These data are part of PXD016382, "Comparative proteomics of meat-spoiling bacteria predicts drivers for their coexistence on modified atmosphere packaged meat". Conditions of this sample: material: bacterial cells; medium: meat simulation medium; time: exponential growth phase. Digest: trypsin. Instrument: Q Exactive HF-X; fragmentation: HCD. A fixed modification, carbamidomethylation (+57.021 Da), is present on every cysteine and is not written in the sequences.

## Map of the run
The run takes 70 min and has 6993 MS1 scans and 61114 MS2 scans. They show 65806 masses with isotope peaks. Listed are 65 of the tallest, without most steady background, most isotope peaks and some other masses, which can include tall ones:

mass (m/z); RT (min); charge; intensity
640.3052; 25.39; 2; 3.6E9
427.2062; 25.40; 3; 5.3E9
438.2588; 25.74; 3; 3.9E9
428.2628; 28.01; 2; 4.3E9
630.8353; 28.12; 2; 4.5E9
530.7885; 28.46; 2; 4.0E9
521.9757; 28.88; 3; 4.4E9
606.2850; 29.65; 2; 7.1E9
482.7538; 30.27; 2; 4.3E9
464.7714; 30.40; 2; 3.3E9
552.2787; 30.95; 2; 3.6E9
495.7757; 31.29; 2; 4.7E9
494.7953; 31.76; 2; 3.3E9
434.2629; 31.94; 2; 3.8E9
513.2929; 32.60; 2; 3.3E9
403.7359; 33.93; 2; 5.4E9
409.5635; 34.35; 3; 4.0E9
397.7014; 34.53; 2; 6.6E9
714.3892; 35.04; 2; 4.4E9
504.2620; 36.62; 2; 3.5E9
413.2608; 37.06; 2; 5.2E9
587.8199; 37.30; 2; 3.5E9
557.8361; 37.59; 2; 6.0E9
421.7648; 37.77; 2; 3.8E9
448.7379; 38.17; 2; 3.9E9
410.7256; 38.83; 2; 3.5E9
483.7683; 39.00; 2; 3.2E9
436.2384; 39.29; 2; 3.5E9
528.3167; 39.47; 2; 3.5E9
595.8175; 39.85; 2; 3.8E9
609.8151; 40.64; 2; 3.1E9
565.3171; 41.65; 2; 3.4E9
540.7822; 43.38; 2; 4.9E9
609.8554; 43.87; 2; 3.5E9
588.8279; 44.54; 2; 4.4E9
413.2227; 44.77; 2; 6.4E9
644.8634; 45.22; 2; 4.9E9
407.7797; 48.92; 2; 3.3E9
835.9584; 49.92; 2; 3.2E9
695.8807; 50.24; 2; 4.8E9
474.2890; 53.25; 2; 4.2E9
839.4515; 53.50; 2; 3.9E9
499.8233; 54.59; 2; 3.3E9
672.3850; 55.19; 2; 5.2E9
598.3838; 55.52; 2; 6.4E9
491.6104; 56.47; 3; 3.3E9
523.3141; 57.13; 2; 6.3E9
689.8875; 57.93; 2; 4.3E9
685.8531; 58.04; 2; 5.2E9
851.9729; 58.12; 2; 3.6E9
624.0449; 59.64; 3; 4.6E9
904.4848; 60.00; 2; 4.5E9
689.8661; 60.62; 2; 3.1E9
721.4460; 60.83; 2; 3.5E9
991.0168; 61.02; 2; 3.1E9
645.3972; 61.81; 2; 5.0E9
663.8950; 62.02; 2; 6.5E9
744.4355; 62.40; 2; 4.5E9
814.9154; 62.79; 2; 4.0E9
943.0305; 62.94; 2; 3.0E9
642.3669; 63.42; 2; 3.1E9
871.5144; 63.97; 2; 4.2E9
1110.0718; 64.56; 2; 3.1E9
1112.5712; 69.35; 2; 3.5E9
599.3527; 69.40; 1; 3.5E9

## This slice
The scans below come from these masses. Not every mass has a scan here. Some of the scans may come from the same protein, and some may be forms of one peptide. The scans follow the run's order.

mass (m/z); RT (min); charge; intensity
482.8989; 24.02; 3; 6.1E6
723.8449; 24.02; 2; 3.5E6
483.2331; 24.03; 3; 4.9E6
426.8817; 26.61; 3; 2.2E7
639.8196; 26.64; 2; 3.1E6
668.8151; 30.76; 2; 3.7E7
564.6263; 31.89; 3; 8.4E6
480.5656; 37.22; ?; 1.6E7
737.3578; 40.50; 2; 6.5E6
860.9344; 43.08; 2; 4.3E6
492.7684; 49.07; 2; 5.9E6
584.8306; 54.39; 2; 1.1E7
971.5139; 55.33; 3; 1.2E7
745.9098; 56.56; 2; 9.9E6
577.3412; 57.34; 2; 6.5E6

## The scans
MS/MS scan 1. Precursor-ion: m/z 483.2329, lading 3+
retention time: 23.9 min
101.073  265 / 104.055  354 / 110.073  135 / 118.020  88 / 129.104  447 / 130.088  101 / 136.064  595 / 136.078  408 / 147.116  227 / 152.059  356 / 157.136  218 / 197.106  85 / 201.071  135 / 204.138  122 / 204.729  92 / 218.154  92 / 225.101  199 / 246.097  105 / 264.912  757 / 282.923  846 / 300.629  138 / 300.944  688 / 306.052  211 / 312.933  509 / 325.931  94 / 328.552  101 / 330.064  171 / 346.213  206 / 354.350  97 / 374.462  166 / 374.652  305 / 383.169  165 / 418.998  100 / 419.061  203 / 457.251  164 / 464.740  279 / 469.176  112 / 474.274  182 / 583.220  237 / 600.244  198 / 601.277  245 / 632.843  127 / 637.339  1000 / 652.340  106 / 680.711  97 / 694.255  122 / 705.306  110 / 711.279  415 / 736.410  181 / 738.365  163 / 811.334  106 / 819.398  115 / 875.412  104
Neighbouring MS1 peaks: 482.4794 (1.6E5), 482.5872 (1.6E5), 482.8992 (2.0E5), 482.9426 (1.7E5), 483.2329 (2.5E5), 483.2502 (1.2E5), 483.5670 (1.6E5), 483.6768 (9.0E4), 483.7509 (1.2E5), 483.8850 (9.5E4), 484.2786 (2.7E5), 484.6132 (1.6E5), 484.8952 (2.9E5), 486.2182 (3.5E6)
What each peak is:
  147.116 y(1) +K
  218.154 y(2) +A
  346.213 y(3) +Q
  474.274 y(4) +Q
  637.339 y(5) +Y
  736.410 y(6) +V
  225.101 b(2) +SH
  469.176 b(4) +DE
  583.220 b(5) +N
  711.279 b(6) +Q
  129.104 y(1)-H2O
  130.088 y(1)-NH3
  457.251 y(4)-NH3
  694.255 b(6)-NH3
  197.106 a(2)
  101.073 Q immonium
  110.073 H immonium
  136.078 Y immonium
Peptide matches:
  SHDENQVYQQAK at M+1, very strong
From: ABC transporter permease/substrate-binding protein (MX635_10315, A0AAW8RFA6)

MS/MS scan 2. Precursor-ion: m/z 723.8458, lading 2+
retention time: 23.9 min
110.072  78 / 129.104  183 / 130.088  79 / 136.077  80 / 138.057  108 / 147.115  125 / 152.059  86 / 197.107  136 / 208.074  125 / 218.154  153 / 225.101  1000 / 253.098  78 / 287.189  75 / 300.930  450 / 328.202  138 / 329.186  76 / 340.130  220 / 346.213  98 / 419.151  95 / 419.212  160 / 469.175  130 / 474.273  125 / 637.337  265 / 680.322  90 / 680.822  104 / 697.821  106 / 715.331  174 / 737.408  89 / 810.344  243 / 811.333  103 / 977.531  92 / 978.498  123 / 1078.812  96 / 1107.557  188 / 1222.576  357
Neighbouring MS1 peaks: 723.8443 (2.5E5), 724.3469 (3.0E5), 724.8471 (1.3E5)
What each peak is:
  147.115 y(1) +K
  218.154 y(2) +A
  346.213 y(3) +Q
  474.273 y(4) +Q
  637.337 y(5) +Y
  978.498 y(8) +NQV
  1107.557 y(9) +E
  1222.576 y(10) +D
  680.322 y(11)(2+) +H
  225.101 b(2) +SH
  340.130 b(3) +D
  469.175 b(4) +E
  810.344 b(7) +NQV
  129.104 y(1)-H2O
  130.088 y(1)-NH3
  328.202 y(3)-H2O
  329.186 y(3)-NH3
  197.107 a(2)
  715.331 p-NH3(2+)
  253.098 HD internal
  110.072 H immonium
  136.077 Y immonium
  680.822 y(11)(2+) 13C
Peptide matches:
  SHDENQVYQQAK, very strong
From: ABC transporter permease/substrate-binding protein (MX635_10315, A0AAW8RFA6)

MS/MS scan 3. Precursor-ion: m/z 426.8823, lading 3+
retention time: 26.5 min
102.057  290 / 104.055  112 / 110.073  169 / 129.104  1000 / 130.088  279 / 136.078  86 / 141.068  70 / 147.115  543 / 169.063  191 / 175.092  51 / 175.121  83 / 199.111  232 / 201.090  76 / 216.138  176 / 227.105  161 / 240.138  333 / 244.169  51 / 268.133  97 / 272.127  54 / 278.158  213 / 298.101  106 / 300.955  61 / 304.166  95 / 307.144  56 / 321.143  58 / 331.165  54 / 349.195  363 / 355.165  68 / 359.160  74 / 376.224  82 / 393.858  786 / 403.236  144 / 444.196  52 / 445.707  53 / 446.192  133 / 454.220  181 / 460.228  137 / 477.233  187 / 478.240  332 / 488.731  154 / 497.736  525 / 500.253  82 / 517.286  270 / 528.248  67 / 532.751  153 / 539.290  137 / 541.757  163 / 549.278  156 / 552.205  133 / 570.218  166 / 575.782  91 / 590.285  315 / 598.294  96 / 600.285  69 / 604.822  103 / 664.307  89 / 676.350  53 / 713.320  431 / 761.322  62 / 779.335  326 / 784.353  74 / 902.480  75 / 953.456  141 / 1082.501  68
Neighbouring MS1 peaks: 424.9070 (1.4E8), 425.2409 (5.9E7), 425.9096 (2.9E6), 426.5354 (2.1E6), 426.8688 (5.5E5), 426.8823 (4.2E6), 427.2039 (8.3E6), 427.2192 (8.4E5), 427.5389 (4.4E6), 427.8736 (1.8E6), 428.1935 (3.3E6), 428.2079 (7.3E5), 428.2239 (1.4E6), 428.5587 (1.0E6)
What each peak is:
  147.115 y(1) +K
  376.224 y(3) +TQ
  539.290 y(4) +Y
  676.350 y(5) +H
  953.456 y(8) +GGY
  477.233 y(8)(2+)
  1082.501 y(9) +E
  541.757 y(9)(2+)
  590.285 y(10)(2+) +P
  393.858 y(10)(3+)
  129.104 y(1)-H2O
  130.088 y(1)-NH3
  532.751 y(9)-H2O(2+)
  102.057 E immonium
  110.073 H immonium
  136.078 Y immonium
Peptide matches:
  VPEGGYHYTQK, very strong
From: YxeA family protein (MX635_03160, A0AAW8R7R4)
Likely co-fragmented peptide: EGVSKDDAEAMK, charge 3, m/z 427.21; its peaks: y(2) 278.158, y(3) 349.195, y(4) 478.240, y(5) 549.278, y(6) 664.307, y(7) 779.335

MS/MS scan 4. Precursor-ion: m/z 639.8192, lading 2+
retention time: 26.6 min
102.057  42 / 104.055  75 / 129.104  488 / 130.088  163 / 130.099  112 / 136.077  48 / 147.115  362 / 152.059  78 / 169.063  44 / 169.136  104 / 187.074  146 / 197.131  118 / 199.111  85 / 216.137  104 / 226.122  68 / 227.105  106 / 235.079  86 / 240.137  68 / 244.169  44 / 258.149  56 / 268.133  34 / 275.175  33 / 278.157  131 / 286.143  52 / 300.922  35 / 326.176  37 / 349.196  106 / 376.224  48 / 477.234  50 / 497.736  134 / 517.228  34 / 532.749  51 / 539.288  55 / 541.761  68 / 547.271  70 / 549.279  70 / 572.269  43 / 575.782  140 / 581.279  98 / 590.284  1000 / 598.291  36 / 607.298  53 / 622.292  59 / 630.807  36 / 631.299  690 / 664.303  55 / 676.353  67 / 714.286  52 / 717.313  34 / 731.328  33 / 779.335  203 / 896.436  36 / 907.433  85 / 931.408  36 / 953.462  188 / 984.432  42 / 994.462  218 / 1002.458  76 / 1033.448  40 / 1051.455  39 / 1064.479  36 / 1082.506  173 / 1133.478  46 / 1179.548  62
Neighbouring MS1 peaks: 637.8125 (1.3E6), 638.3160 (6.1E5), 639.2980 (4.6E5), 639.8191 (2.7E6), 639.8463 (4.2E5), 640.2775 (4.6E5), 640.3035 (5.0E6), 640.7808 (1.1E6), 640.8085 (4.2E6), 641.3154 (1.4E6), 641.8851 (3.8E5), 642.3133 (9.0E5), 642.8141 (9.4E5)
The same neutral mass as scan 3, in a different charge state and at about the same time. The peaks in common include that scan's y(3), y(4), y(5), y(8), y(8)(2+), y(9), y(9)(2+) and y(10)(2+).
What each peak is:
  147.115 y(1) +K
  275.175 y(2) +Q
  376.224 y(3) +T
  539.288 y(4) +Y
  676.353 y(5) +H
  896.436 y(7) +GY
  953.462 y(8) +G
  477.234 y(8)(2+)
  1082.506 y(9) +E
  541.761 y(9)(2+)
  590.284 y(10)(2+) +P
  197.131 b(2) +VP
  326.176 b(3) +E
  129.104 y(1)-H2O
  130.088 y(1)-NH3
  258.149 y(2)-NH3
  532.749 y(9)-H2O(2+)
  581.279 y(10)-H2O(2+)
  169.136 a(2)
  630.807 p-H2O(2+)
  631.299 p-NH3(2+)
  199.111 PE-CO internal
  227.105 PE internal
  102.057 E immonium
  136.077 Y immonium
Peptide matches:
  VPEGGYHYTQK, very strong
From: YxeA family protein (MX635_03160, A0AAW8R7R4)
Likely co-fragmented peptide: EGVSKDDAEAMK, charge 2, m/z 640.30; its peaks: b(2) 187.074, y(2) 278.157, b(3) 286.143, y(3) 349.196, y(5) 549.279, y(6) 664.303, b(7) 731.328, y(7) 779.335, y(8) 907.433, b(9) 931.408, y(9) 994.462, b(10) 1002.458

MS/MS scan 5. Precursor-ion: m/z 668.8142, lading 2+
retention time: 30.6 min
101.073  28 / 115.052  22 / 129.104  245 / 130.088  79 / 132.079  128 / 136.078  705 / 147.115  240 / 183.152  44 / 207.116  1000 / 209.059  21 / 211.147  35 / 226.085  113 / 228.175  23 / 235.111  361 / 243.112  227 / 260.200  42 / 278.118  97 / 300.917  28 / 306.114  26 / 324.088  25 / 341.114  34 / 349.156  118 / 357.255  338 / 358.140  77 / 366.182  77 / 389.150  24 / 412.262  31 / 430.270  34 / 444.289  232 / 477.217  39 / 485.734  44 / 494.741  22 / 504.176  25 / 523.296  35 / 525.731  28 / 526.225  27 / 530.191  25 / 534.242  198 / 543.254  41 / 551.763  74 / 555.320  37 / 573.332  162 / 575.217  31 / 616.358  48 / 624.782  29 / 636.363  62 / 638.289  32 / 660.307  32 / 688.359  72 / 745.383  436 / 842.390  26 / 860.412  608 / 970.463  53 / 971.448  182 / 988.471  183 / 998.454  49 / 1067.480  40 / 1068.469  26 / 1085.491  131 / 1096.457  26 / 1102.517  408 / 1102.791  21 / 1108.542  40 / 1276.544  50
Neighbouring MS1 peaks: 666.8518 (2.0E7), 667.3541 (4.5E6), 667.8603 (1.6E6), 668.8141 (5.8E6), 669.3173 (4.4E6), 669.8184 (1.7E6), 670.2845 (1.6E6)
What each peak is:
  147.115 y(1) +K
  260.200 y(2) +I
  357.255 y(3) +P
  444.289 y(4) +S
  573.332 y(5) +E
  688.359 y(6) +D
  745.383 y(7) +G
  860.412 y(8) +D
  988.471 y(9) +Q
  494.741 y(9)(2+)
  1102.517 y(10) +N
  551.763 y(10)(2+)
  235.111 b(2) +AY
  349.156 b(3) +N
  477.217 b(4) +Q
  129.104 y(1)-H2O
  130.088 y(1)-NH3
  555.320 y(5)-H2O
  970.463 y(9)-H2O
  971.448 y(9)-NH3
  485.734 y(9)-H2O(2+)
  1085.491 y(10)-NH3
  543.254 y(10)-NH3(2+)
  624.782 y(11)-NH3(2+)
  575.217 b(5)-NH3
  207.116 a(2)
  660.307 p-NH3(2+)
  183.152 PI-CO internal
  211.147 PI internal
  243.112 NQ internal
  278.118 YN internal
  358.140 NQD internal
  101.073 Q immonium
  136.078 Y immonium
Peptide matches:
  AYNQDGDESPIK, very strong
From: YxeA family protein (MX635_03160, A0AAW8R7R4)

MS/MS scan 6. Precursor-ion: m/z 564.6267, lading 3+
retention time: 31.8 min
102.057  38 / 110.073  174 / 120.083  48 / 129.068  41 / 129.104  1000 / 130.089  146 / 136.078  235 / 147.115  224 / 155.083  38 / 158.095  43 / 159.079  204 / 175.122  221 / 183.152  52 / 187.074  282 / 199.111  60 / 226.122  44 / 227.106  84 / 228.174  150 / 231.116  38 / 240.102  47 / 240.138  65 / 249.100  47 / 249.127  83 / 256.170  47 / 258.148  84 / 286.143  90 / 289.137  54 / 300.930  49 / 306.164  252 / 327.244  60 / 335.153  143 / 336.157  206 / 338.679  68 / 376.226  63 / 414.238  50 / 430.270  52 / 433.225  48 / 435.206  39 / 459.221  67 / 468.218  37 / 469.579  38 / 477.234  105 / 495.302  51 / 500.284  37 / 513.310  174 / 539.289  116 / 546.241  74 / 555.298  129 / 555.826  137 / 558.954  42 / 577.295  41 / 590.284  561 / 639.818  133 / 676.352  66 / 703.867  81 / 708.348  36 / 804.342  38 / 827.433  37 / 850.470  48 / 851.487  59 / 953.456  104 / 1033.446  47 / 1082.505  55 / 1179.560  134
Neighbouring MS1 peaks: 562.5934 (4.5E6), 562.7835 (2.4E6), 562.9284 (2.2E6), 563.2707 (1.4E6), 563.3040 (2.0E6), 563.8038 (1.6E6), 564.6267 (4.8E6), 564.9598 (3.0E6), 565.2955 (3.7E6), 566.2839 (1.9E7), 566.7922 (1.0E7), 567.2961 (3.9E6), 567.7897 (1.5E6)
Relative to scan 3, the neutral mass is about 413.23 Da heavier. The peaks in common include that scan's y(1), y(3), y(4), y(5), y(8), y(8)(2+), y(9) and y(10)(2+).
What each peak is:
  147.115 y(1) +K
  376.226 y(3) +TQ
  539.289 y(4) +Y
  676.352 y(5) +H
  338.679 y(5)(2+)
  953.456 y(8) +GGY
  477.234 y(8)(2+)
  1082.505 y(9) +E
  1179.560 y(10) +P
  590.284 y(10)(2+)
  639.818 y(11)(2+) +V
  703.867 y(12)(2+) +K
  469.579 y(12)(3+)
  187.074 b(2) +DA
  286.143 b(3) +V
  414.238 b(4) +K
  513.310 b(5) +V
  577.295 b(11)(2+)
  129.104 y(1)-H2O
  130.089 y(1)-NH3
  199.111 b(4)-NH3(2+)
  495.302 b(5)-H2O
  159.079 a(2)
  258.148 a(3)
  558.954 p-NH3(3+)
  227.106 PE internal
  228.174 VK internal
  327.244 VKV internal
  102.057 E immonium
  110.073 H immonium
  136.078 Y immonium
Peptide matches:
  DAVKVPEGGYHYTQK, very strong
From: YxeA family protein (MX635_03160, A0AAW8R7R4)

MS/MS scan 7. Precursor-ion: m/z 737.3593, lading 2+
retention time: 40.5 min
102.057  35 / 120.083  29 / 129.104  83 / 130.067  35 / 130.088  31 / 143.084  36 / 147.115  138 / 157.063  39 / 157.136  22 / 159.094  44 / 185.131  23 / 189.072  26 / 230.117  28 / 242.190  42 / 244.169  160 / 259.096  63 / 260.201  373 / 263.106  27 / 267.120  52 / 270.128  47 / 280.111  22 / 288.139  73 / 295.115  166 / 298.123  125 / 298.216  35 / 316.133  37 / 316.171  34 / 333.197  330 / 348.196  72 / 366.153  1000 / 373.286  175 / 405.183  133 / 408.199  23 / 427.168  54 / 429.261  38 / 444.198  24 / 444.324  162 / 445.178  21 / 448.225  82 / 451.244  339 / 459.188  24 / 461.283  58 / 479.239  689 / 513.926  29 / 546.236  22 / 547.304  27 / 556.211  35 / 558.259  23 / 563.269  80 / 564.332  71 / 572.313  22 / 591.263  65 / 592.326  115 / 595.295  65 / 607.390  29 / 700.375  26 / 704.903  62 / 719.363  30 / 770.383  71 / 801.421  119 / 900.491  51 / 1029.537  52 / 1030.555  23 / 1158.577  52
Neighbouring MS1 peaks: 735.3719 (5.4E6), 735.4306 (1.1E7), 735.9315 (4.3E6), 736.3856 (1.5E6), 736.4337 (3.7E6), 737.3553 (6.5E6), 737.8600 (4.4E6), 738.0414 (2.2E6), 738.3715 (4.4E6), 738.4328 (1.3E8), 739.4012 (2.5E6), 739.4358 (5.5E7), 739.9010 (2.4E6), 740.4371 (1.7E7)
What each peak is:
  147.115 y(1) +K
  244.169 y(2) +P
  572.313 y(5) +NDV
  700.375 y(6) +Q
  801.421 y(7) +T
  900.491 y(8) +V
  1029.537 y(9) +E
  1158.577 y(10) +E
  316.133 b(2) +EW
  445.178 b(3) +E
  129.104 y(1)-H2O
  130.088 y(1)-NH3
  298.123 b(2)-H2O
  427.168 b(3)-H2O
  556.211 b(4)-H2O
  102.057 a(1)
  288.139 a(2)
  159.094 W immonium
Peptide matches:
  EWEEVTQNDVPK, very strong
From: YxeA family protein (MX635_03160, A0AAW8R7R4)

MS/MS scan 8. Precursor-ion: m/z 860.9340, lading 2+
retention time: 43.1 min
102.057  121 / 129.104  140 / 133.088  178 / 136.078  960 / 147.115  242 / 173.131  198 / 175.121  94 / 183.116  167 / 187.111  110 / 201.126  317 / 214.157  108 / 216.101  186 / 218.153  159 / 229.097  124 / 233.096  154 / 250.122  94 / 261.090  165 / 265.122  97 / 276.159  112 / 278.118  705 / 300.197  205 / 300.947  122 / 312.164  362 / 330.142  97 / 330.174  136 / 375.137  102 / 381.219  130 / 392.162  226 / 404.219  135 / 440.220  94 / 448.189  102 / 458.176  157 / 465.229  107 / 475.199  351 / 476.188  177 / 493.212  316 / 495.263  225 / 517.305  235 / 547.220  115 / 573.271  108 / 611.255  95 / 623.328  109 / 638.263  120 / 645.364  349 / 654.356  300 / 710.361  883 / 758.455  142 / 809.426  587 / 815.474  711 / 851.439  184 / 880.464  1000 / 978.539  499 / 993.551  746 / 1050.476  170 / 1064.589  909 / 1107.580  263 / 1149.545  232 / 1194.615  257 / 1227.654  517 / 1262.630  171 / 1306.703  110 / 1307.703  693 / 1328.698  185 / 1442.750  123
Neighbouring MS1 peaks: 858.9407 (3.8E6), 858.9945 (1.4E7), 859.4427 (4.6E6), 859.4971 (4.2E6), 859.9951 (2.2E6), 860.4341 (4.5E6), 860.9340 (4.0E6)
What each peak is:
  147.115 y(1) +K
  218.153 y(2) +A
  381.219 y(3) +Y
  495.263 y(4) +N
  623.328 y(5) +Q
  710.361 y(6) +S
  809.426 y(7) +V
  880.464 y(8) +A
  993.551 y(9) +L
  1064.589 y(10) +A
  1227.654 y(11) +Y
  1328.698 y(12) +T
  1442.750 y(13) +N
  278.118 b(2) +YN
  392.162 b(3) +N
  493.212 b(4) +T
  129.104 y(1)-H2O
  201.126 y(2)-NH3
  261.090 b(2)-NH3
  375.137 b(3)-NH3
  475.199 b(4)-H2O
  476.188 b(4)-NH3
  638.263 b(5)-H2O
  250.122 a(2)
  187.111 VS internal
  216.101 NT internal
  229.097 NN internal
  265.122 TY internal
  136.078 Y immonium
Peptide matches:
  YNNTYALAVSQNYAK at M+1, very strong
From: ABC transporter permease/substrate-binding protein (MX635_10315, A0AAW8RFA6)

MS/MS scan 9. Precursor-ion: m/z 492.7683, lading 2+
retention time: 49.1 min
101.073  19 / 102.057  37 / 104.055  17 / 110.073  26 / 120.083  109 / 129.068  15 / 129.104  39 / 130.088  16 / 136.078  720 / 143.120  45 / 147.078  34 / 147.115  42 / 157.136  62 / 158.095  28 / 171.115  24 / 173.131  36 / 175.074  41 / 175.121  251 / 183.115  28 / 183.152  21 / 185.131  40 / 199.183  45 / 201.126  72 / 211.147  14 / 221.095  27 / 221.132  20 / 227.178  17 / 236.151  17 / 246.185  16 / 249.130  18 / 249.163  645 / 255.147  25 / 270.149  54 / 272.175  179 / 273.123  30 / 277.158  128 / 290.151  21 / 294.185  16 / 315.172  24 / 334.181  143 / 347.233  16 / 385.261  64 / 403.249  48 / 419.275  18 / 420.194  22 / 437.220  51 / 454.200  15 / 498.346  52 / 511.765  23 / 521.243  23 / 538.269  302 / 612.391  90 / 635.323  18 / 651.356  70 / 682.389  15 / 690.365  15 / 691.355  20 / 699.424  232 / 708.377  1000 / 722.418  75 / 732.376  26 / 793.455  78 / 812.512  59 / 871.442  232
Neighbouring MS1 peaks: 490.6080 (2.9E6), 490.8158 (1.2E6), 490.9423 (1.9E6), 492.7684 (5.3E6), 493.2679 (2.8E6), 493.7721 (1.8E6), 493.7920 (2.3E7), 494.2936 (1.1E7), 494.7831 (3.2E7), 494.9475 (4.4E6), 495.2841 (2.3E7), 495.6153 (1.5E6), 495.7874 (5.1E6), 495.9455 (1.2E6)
What each peak is:
  175.121 y(1) +R
  290.151 y(2) +D
  437.220 y(3) +F
  538.269 y(4) +T
  651.356 y(5) +I
  708.377 y(6) +G
  871.442 y(7) +Y
  277.158 b(2) +LY
  334.181 b(3) +G
  158.095 y(1)-NH3
  273.123 y(2)-NH3
  420.194 y(3)-NH3
  521.243 y(4)-NH3
  690.365 y(6)-H2O
  691.355 y(6)-NH3
  249.163 a(2)
  143.120 GI-CO internal
  171.115 GI internal
  221.095 YG internal
  120.083 F immonium
  136.078 Y immonium
Peptide matches:
  LYGITFDR, very strong
From: ABC transporter permease/substrate-binding protein (MX635_10315, A0AAW8RFA6)

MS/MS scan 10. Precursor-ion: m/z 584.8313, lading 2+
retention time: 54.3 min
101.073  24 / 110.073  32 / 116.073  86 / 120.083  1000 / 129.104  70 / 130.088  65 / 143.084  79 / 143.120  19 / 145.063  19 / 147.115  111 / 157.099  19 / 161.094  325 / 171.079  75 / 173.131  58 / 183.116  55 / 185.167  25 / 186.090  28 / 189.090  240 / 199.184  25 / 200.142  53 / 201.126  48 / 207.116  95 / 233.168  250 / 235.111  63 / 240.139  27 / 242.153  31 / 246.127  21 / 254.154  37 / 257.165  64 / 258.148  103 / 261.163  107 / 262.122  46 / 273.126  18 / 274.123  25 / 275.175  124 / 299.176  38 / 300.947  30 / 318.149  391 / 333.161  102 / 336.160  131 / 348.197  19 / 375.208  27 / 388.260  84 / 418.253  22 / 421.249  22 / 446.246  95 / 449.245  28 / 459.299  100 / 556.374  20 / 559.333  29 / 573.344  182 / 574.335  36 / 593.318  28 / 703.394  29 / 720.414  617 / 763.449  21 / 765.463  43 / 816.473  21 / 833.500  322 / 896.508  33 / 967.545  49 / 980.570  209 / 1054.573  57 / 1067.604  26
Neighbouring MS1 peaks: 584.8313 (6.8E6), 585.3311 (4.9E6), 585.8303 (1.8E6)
What each peak is:
  147.115 y(1) +K
  275.175 y(2) +Q
  388.260 y(3) +L
  459.299 y(4) +A
  573.344 y(5) +N
  720.414 y(6) +F
  833.500 y(7) +L
  980.570 y(8) +F
  1067.604 y(9) +S
  189.090 b(2) +TS
  336.160 b(3) +F
  449.245 b(4) +L
  129.104 y(1)-H2O
  130.088 y(1)-NH3
  257.165 y(2)-H2O
  258.148 y(2)-NH3
  703.394 y(6)-NH3
  816.473 y(7)-NH3
  171.079 b(2)-H2O
  318.149 b(3)-H2O
  161.094 a(2)
  421.249 a(4)
  186.090 NA internal
  207.116 SF-CO internal
  233.168 FL-CO internal
  235.111 SF internal
  242.153 LQ internal
  261.163 FL internal
  262.122 FN internal
  299.176 NAL internal
  333.161 FNA internal
  348.197 SFL internal
  375.208 LFN internal
  446.246 LFNA internal
  101.073 Q immonium
  120.083 F immonium
Peptide matches:
  TSFLFNALQK, very strong
From: ABC transporter permease/substrate-binding protein (MX635_10315, A0AAW8RFA6)

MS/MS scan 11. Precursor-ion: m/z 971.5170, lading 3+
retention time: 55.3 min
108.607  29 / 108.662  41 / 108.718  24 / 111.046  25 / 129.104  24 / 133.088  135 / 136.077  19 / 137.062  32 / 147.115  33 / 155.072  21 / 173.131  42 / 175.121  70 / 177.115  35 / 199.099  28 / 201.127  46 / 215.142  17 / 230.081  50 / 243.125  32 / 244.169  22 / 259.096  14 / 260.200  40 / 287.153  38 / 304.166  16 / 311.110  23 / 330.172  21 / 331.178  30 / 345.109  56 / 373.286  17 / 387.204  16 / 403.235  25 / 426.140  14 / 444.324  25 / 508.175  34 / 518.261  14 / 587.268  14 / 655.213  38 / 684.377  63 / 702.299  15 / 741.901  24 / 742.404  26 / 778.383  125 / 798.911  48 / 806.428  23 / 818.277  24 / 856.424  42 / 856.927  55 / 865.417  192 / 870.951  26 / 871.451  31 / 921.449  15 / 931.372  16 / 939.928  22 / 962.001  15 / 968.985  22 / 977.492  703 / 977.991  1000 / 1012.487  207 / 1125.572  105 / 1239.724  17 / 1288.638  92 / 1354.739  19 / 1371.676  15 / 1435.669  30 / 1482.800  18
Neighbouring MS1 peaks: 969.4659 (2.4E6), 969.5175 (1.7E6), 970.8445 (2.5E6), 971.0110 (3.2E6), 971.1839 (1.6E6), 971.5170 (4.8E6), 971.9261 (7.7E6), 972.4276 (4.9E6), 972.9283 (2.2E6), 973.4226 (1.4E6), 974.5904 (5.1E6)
What each peak is: -
Peptide matches: unassigned

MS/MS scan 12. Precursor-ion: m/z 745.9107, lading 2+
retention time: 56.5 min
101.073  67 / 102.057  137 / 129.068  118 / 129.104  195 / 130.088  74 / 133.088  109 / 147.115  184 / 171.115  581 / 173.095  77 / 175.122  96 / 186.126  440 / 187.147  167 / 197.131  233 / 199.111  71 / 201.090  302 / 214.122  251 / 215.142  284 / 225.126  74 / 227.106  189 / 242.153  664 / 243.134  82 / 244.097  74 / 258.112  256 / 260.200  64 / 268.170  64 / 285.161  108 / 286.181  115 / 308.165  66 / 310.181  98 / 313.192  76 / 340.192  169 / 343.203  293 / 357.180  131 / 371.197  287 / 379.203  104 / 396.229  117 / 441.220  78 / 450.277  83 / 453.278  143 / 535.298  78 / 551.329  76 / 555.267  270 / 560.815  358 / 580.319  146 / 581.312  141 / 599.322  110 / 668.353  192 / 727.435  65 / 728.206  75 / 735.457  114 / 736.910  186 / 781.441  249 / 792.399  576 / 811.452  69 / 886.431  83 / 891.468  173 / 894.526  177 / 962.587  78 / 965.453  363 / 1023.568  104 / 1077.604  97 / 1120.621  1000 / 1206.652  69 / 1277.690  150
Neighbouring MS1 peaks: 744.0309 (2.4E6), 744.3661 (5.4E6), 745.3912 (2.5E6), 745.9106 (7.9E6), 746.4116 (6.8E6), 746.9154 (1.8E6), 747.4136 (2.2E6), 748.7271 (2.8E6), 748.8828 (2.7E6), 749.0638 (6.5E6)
What each peak is:
  147.115 y(1) +K
  310.181 y(2) +Y
  441.220 y(3) +M
  555.267 y(4) +N
  668.353 y(5) +I
  781.441 y(6) +L
  894.526 y(7) +I
  1023.568 y(8) +E
  1120.621 y(9) +P
  560.815 y(9)(2+)
  171.115 b(2) +LG
  242.153 b(3) +A
  371.197 b(4) +E
  129.104 y(1)-H2O
  130.088 y(1)-NH3
  343.203 a(4)
  736.910 p-H2O(2+)
  258.112 GAE internal
  340.192 PEI internal
  453.278 PEIL internal
  102.057 E immonium
Peptide matches:
  LGAEPEILINMYK, very strong
From: ABC transporter permease/substrate-binding protein (MX635_10315, A0AAW8RFA6)
Likely co-fragmented peptide: NVAEDGGIALFVGTK, charge 2, m/z 745.90; its peaks: b(2) 214.122, b(3) 285.161, y(5) 551.329, y(10) 962.587, y(11) 1077.604, y(12) 1206.652, y(13) 1277.690

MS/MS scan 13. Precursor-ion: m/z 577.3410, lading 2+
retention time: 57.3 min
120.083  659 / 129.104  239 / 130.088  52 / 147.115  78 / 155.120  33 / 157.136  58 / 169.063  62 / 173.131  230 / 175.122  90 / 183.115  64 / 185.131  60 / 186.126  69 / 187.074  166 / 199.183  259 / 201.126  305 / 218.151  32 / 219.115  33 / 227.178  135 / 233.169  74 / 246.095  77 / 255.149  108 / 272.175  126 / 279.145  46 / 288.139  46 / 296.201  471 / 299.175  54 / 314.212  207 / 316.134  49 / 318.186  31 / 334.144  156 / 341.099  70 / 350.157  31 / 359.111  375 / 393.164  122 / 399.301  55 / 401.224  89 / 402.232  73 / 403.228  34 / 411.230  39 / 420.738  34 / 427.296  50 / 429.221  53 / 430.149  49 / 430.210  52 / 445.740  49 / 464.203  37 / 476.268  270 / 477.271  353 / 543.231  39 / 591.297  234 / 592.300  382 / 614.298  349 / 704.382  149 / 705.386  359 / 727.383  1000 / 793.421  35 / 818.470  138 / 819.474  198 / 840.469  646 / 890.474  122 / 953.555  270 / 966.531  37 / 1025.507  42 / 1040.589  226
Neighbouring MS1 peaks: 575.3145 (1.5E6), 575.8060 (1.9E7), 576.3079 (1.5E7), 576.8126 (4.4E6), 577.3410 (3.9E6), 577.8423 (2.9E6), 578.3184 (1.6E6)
What each peak is:
  175.122 y(1) +R
  272.175 y(2) +P
  840.469 y(7)
  420.738 y(7)(2+)
  953.555 y(8) +L
  1040.589 y(9) +S
  201.126 b(2) +LS
  314.212 b(3) +L
  255.149 y(2)-NH3
  183.115 b(2)-H2O
  296.201 b(3)-H2O
  173.131 a(2)
Peptide matches:
  LSLPDKLDPR, moderate
From: Ig-like domain-containing protein (RAK27_10570, A0AAW9K040), if the peptide is right
Likely co-fragmented peptide: EGFLLDGFPR, charge 2, m/z 575.80; its peaks: b(2) 187.074, b(3) 334.144, y(4) 476.268, y(5) 591.297, y(6) 704.382

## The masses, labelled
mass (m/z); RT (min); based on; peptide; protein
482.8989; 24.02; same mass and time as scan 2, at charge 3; SHDENQVYQQAK; ABC transporter permease/substrate-binding protein (A0AAW8RFA6)
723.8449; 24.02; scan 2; SHDENQVYQQAK; ABC transporter permease/substrate-binding protein (A0AAW8RFA6)
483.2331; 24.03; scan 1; SHDENQVYQQAK at M+1; ABC transporter permease/substrate-binding protein (A0AAW8RFA6)
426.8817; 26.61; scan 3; VPEGGYHYTQK; YxeA family protein (A0AAW8R7R4)
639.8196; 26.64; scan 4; VPEGGYHYTQK; YxeA family protein (A0AAW8R7R4)
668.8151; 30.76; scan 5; AYNQDGDESPIK; YxeA family protein (A0AAW8R7R4)
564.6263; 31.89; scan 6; DAVKVPEGGYHYTQK; YxeA family protein (A0AAW8R7R4)
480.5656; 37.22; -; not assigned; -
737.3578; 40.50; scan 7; EWEEVTQNDVPK; YxeA family protein (A0AAW8R7R4)
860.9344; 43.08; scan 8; YNNTYALAVSQNYAK at M+1; ABC transporter permease/substrate-binding protein (A0AAW8RFA6)
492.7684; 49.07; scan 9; LYGITFDR; ABC transporter permease/substrate-binding protein (A0AAW8RFA6)
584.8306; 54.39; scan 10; TSFLFNALQK; ABC transporter permease/substrate-binding protein (A0AAW8RFA6)
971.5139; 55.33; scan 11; not assigned; -
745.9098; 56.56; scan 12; LGAEPEILINMYK; ABC transporter permease/substrate-binding protein (A0AAW8RFA6)
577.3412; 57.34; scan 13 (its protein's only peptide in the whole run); LSLPDKLDPR (uncertain); Ig-like domain-containing protein (A0AAW9K040), if the peptide is right (rests on one peptide)

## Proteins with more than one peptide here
- Scans 1, 2, 8, 9, 10 and 12: 5 peptides of ABC transporter permease/substrate-binding protein (MX635_10315, A0AAW8RFA6). These scans cover residues 242-254, 274-283, 307-318, 335-349 and 387-394 of its 504 residues.
- Scans 3, 4, 5, 6 and 7: 4 peptides of YxeA family protein (MX635_03160, A0AAW8R7R4). These scans cover residues 48-74 and 98-109 of its 121 residues.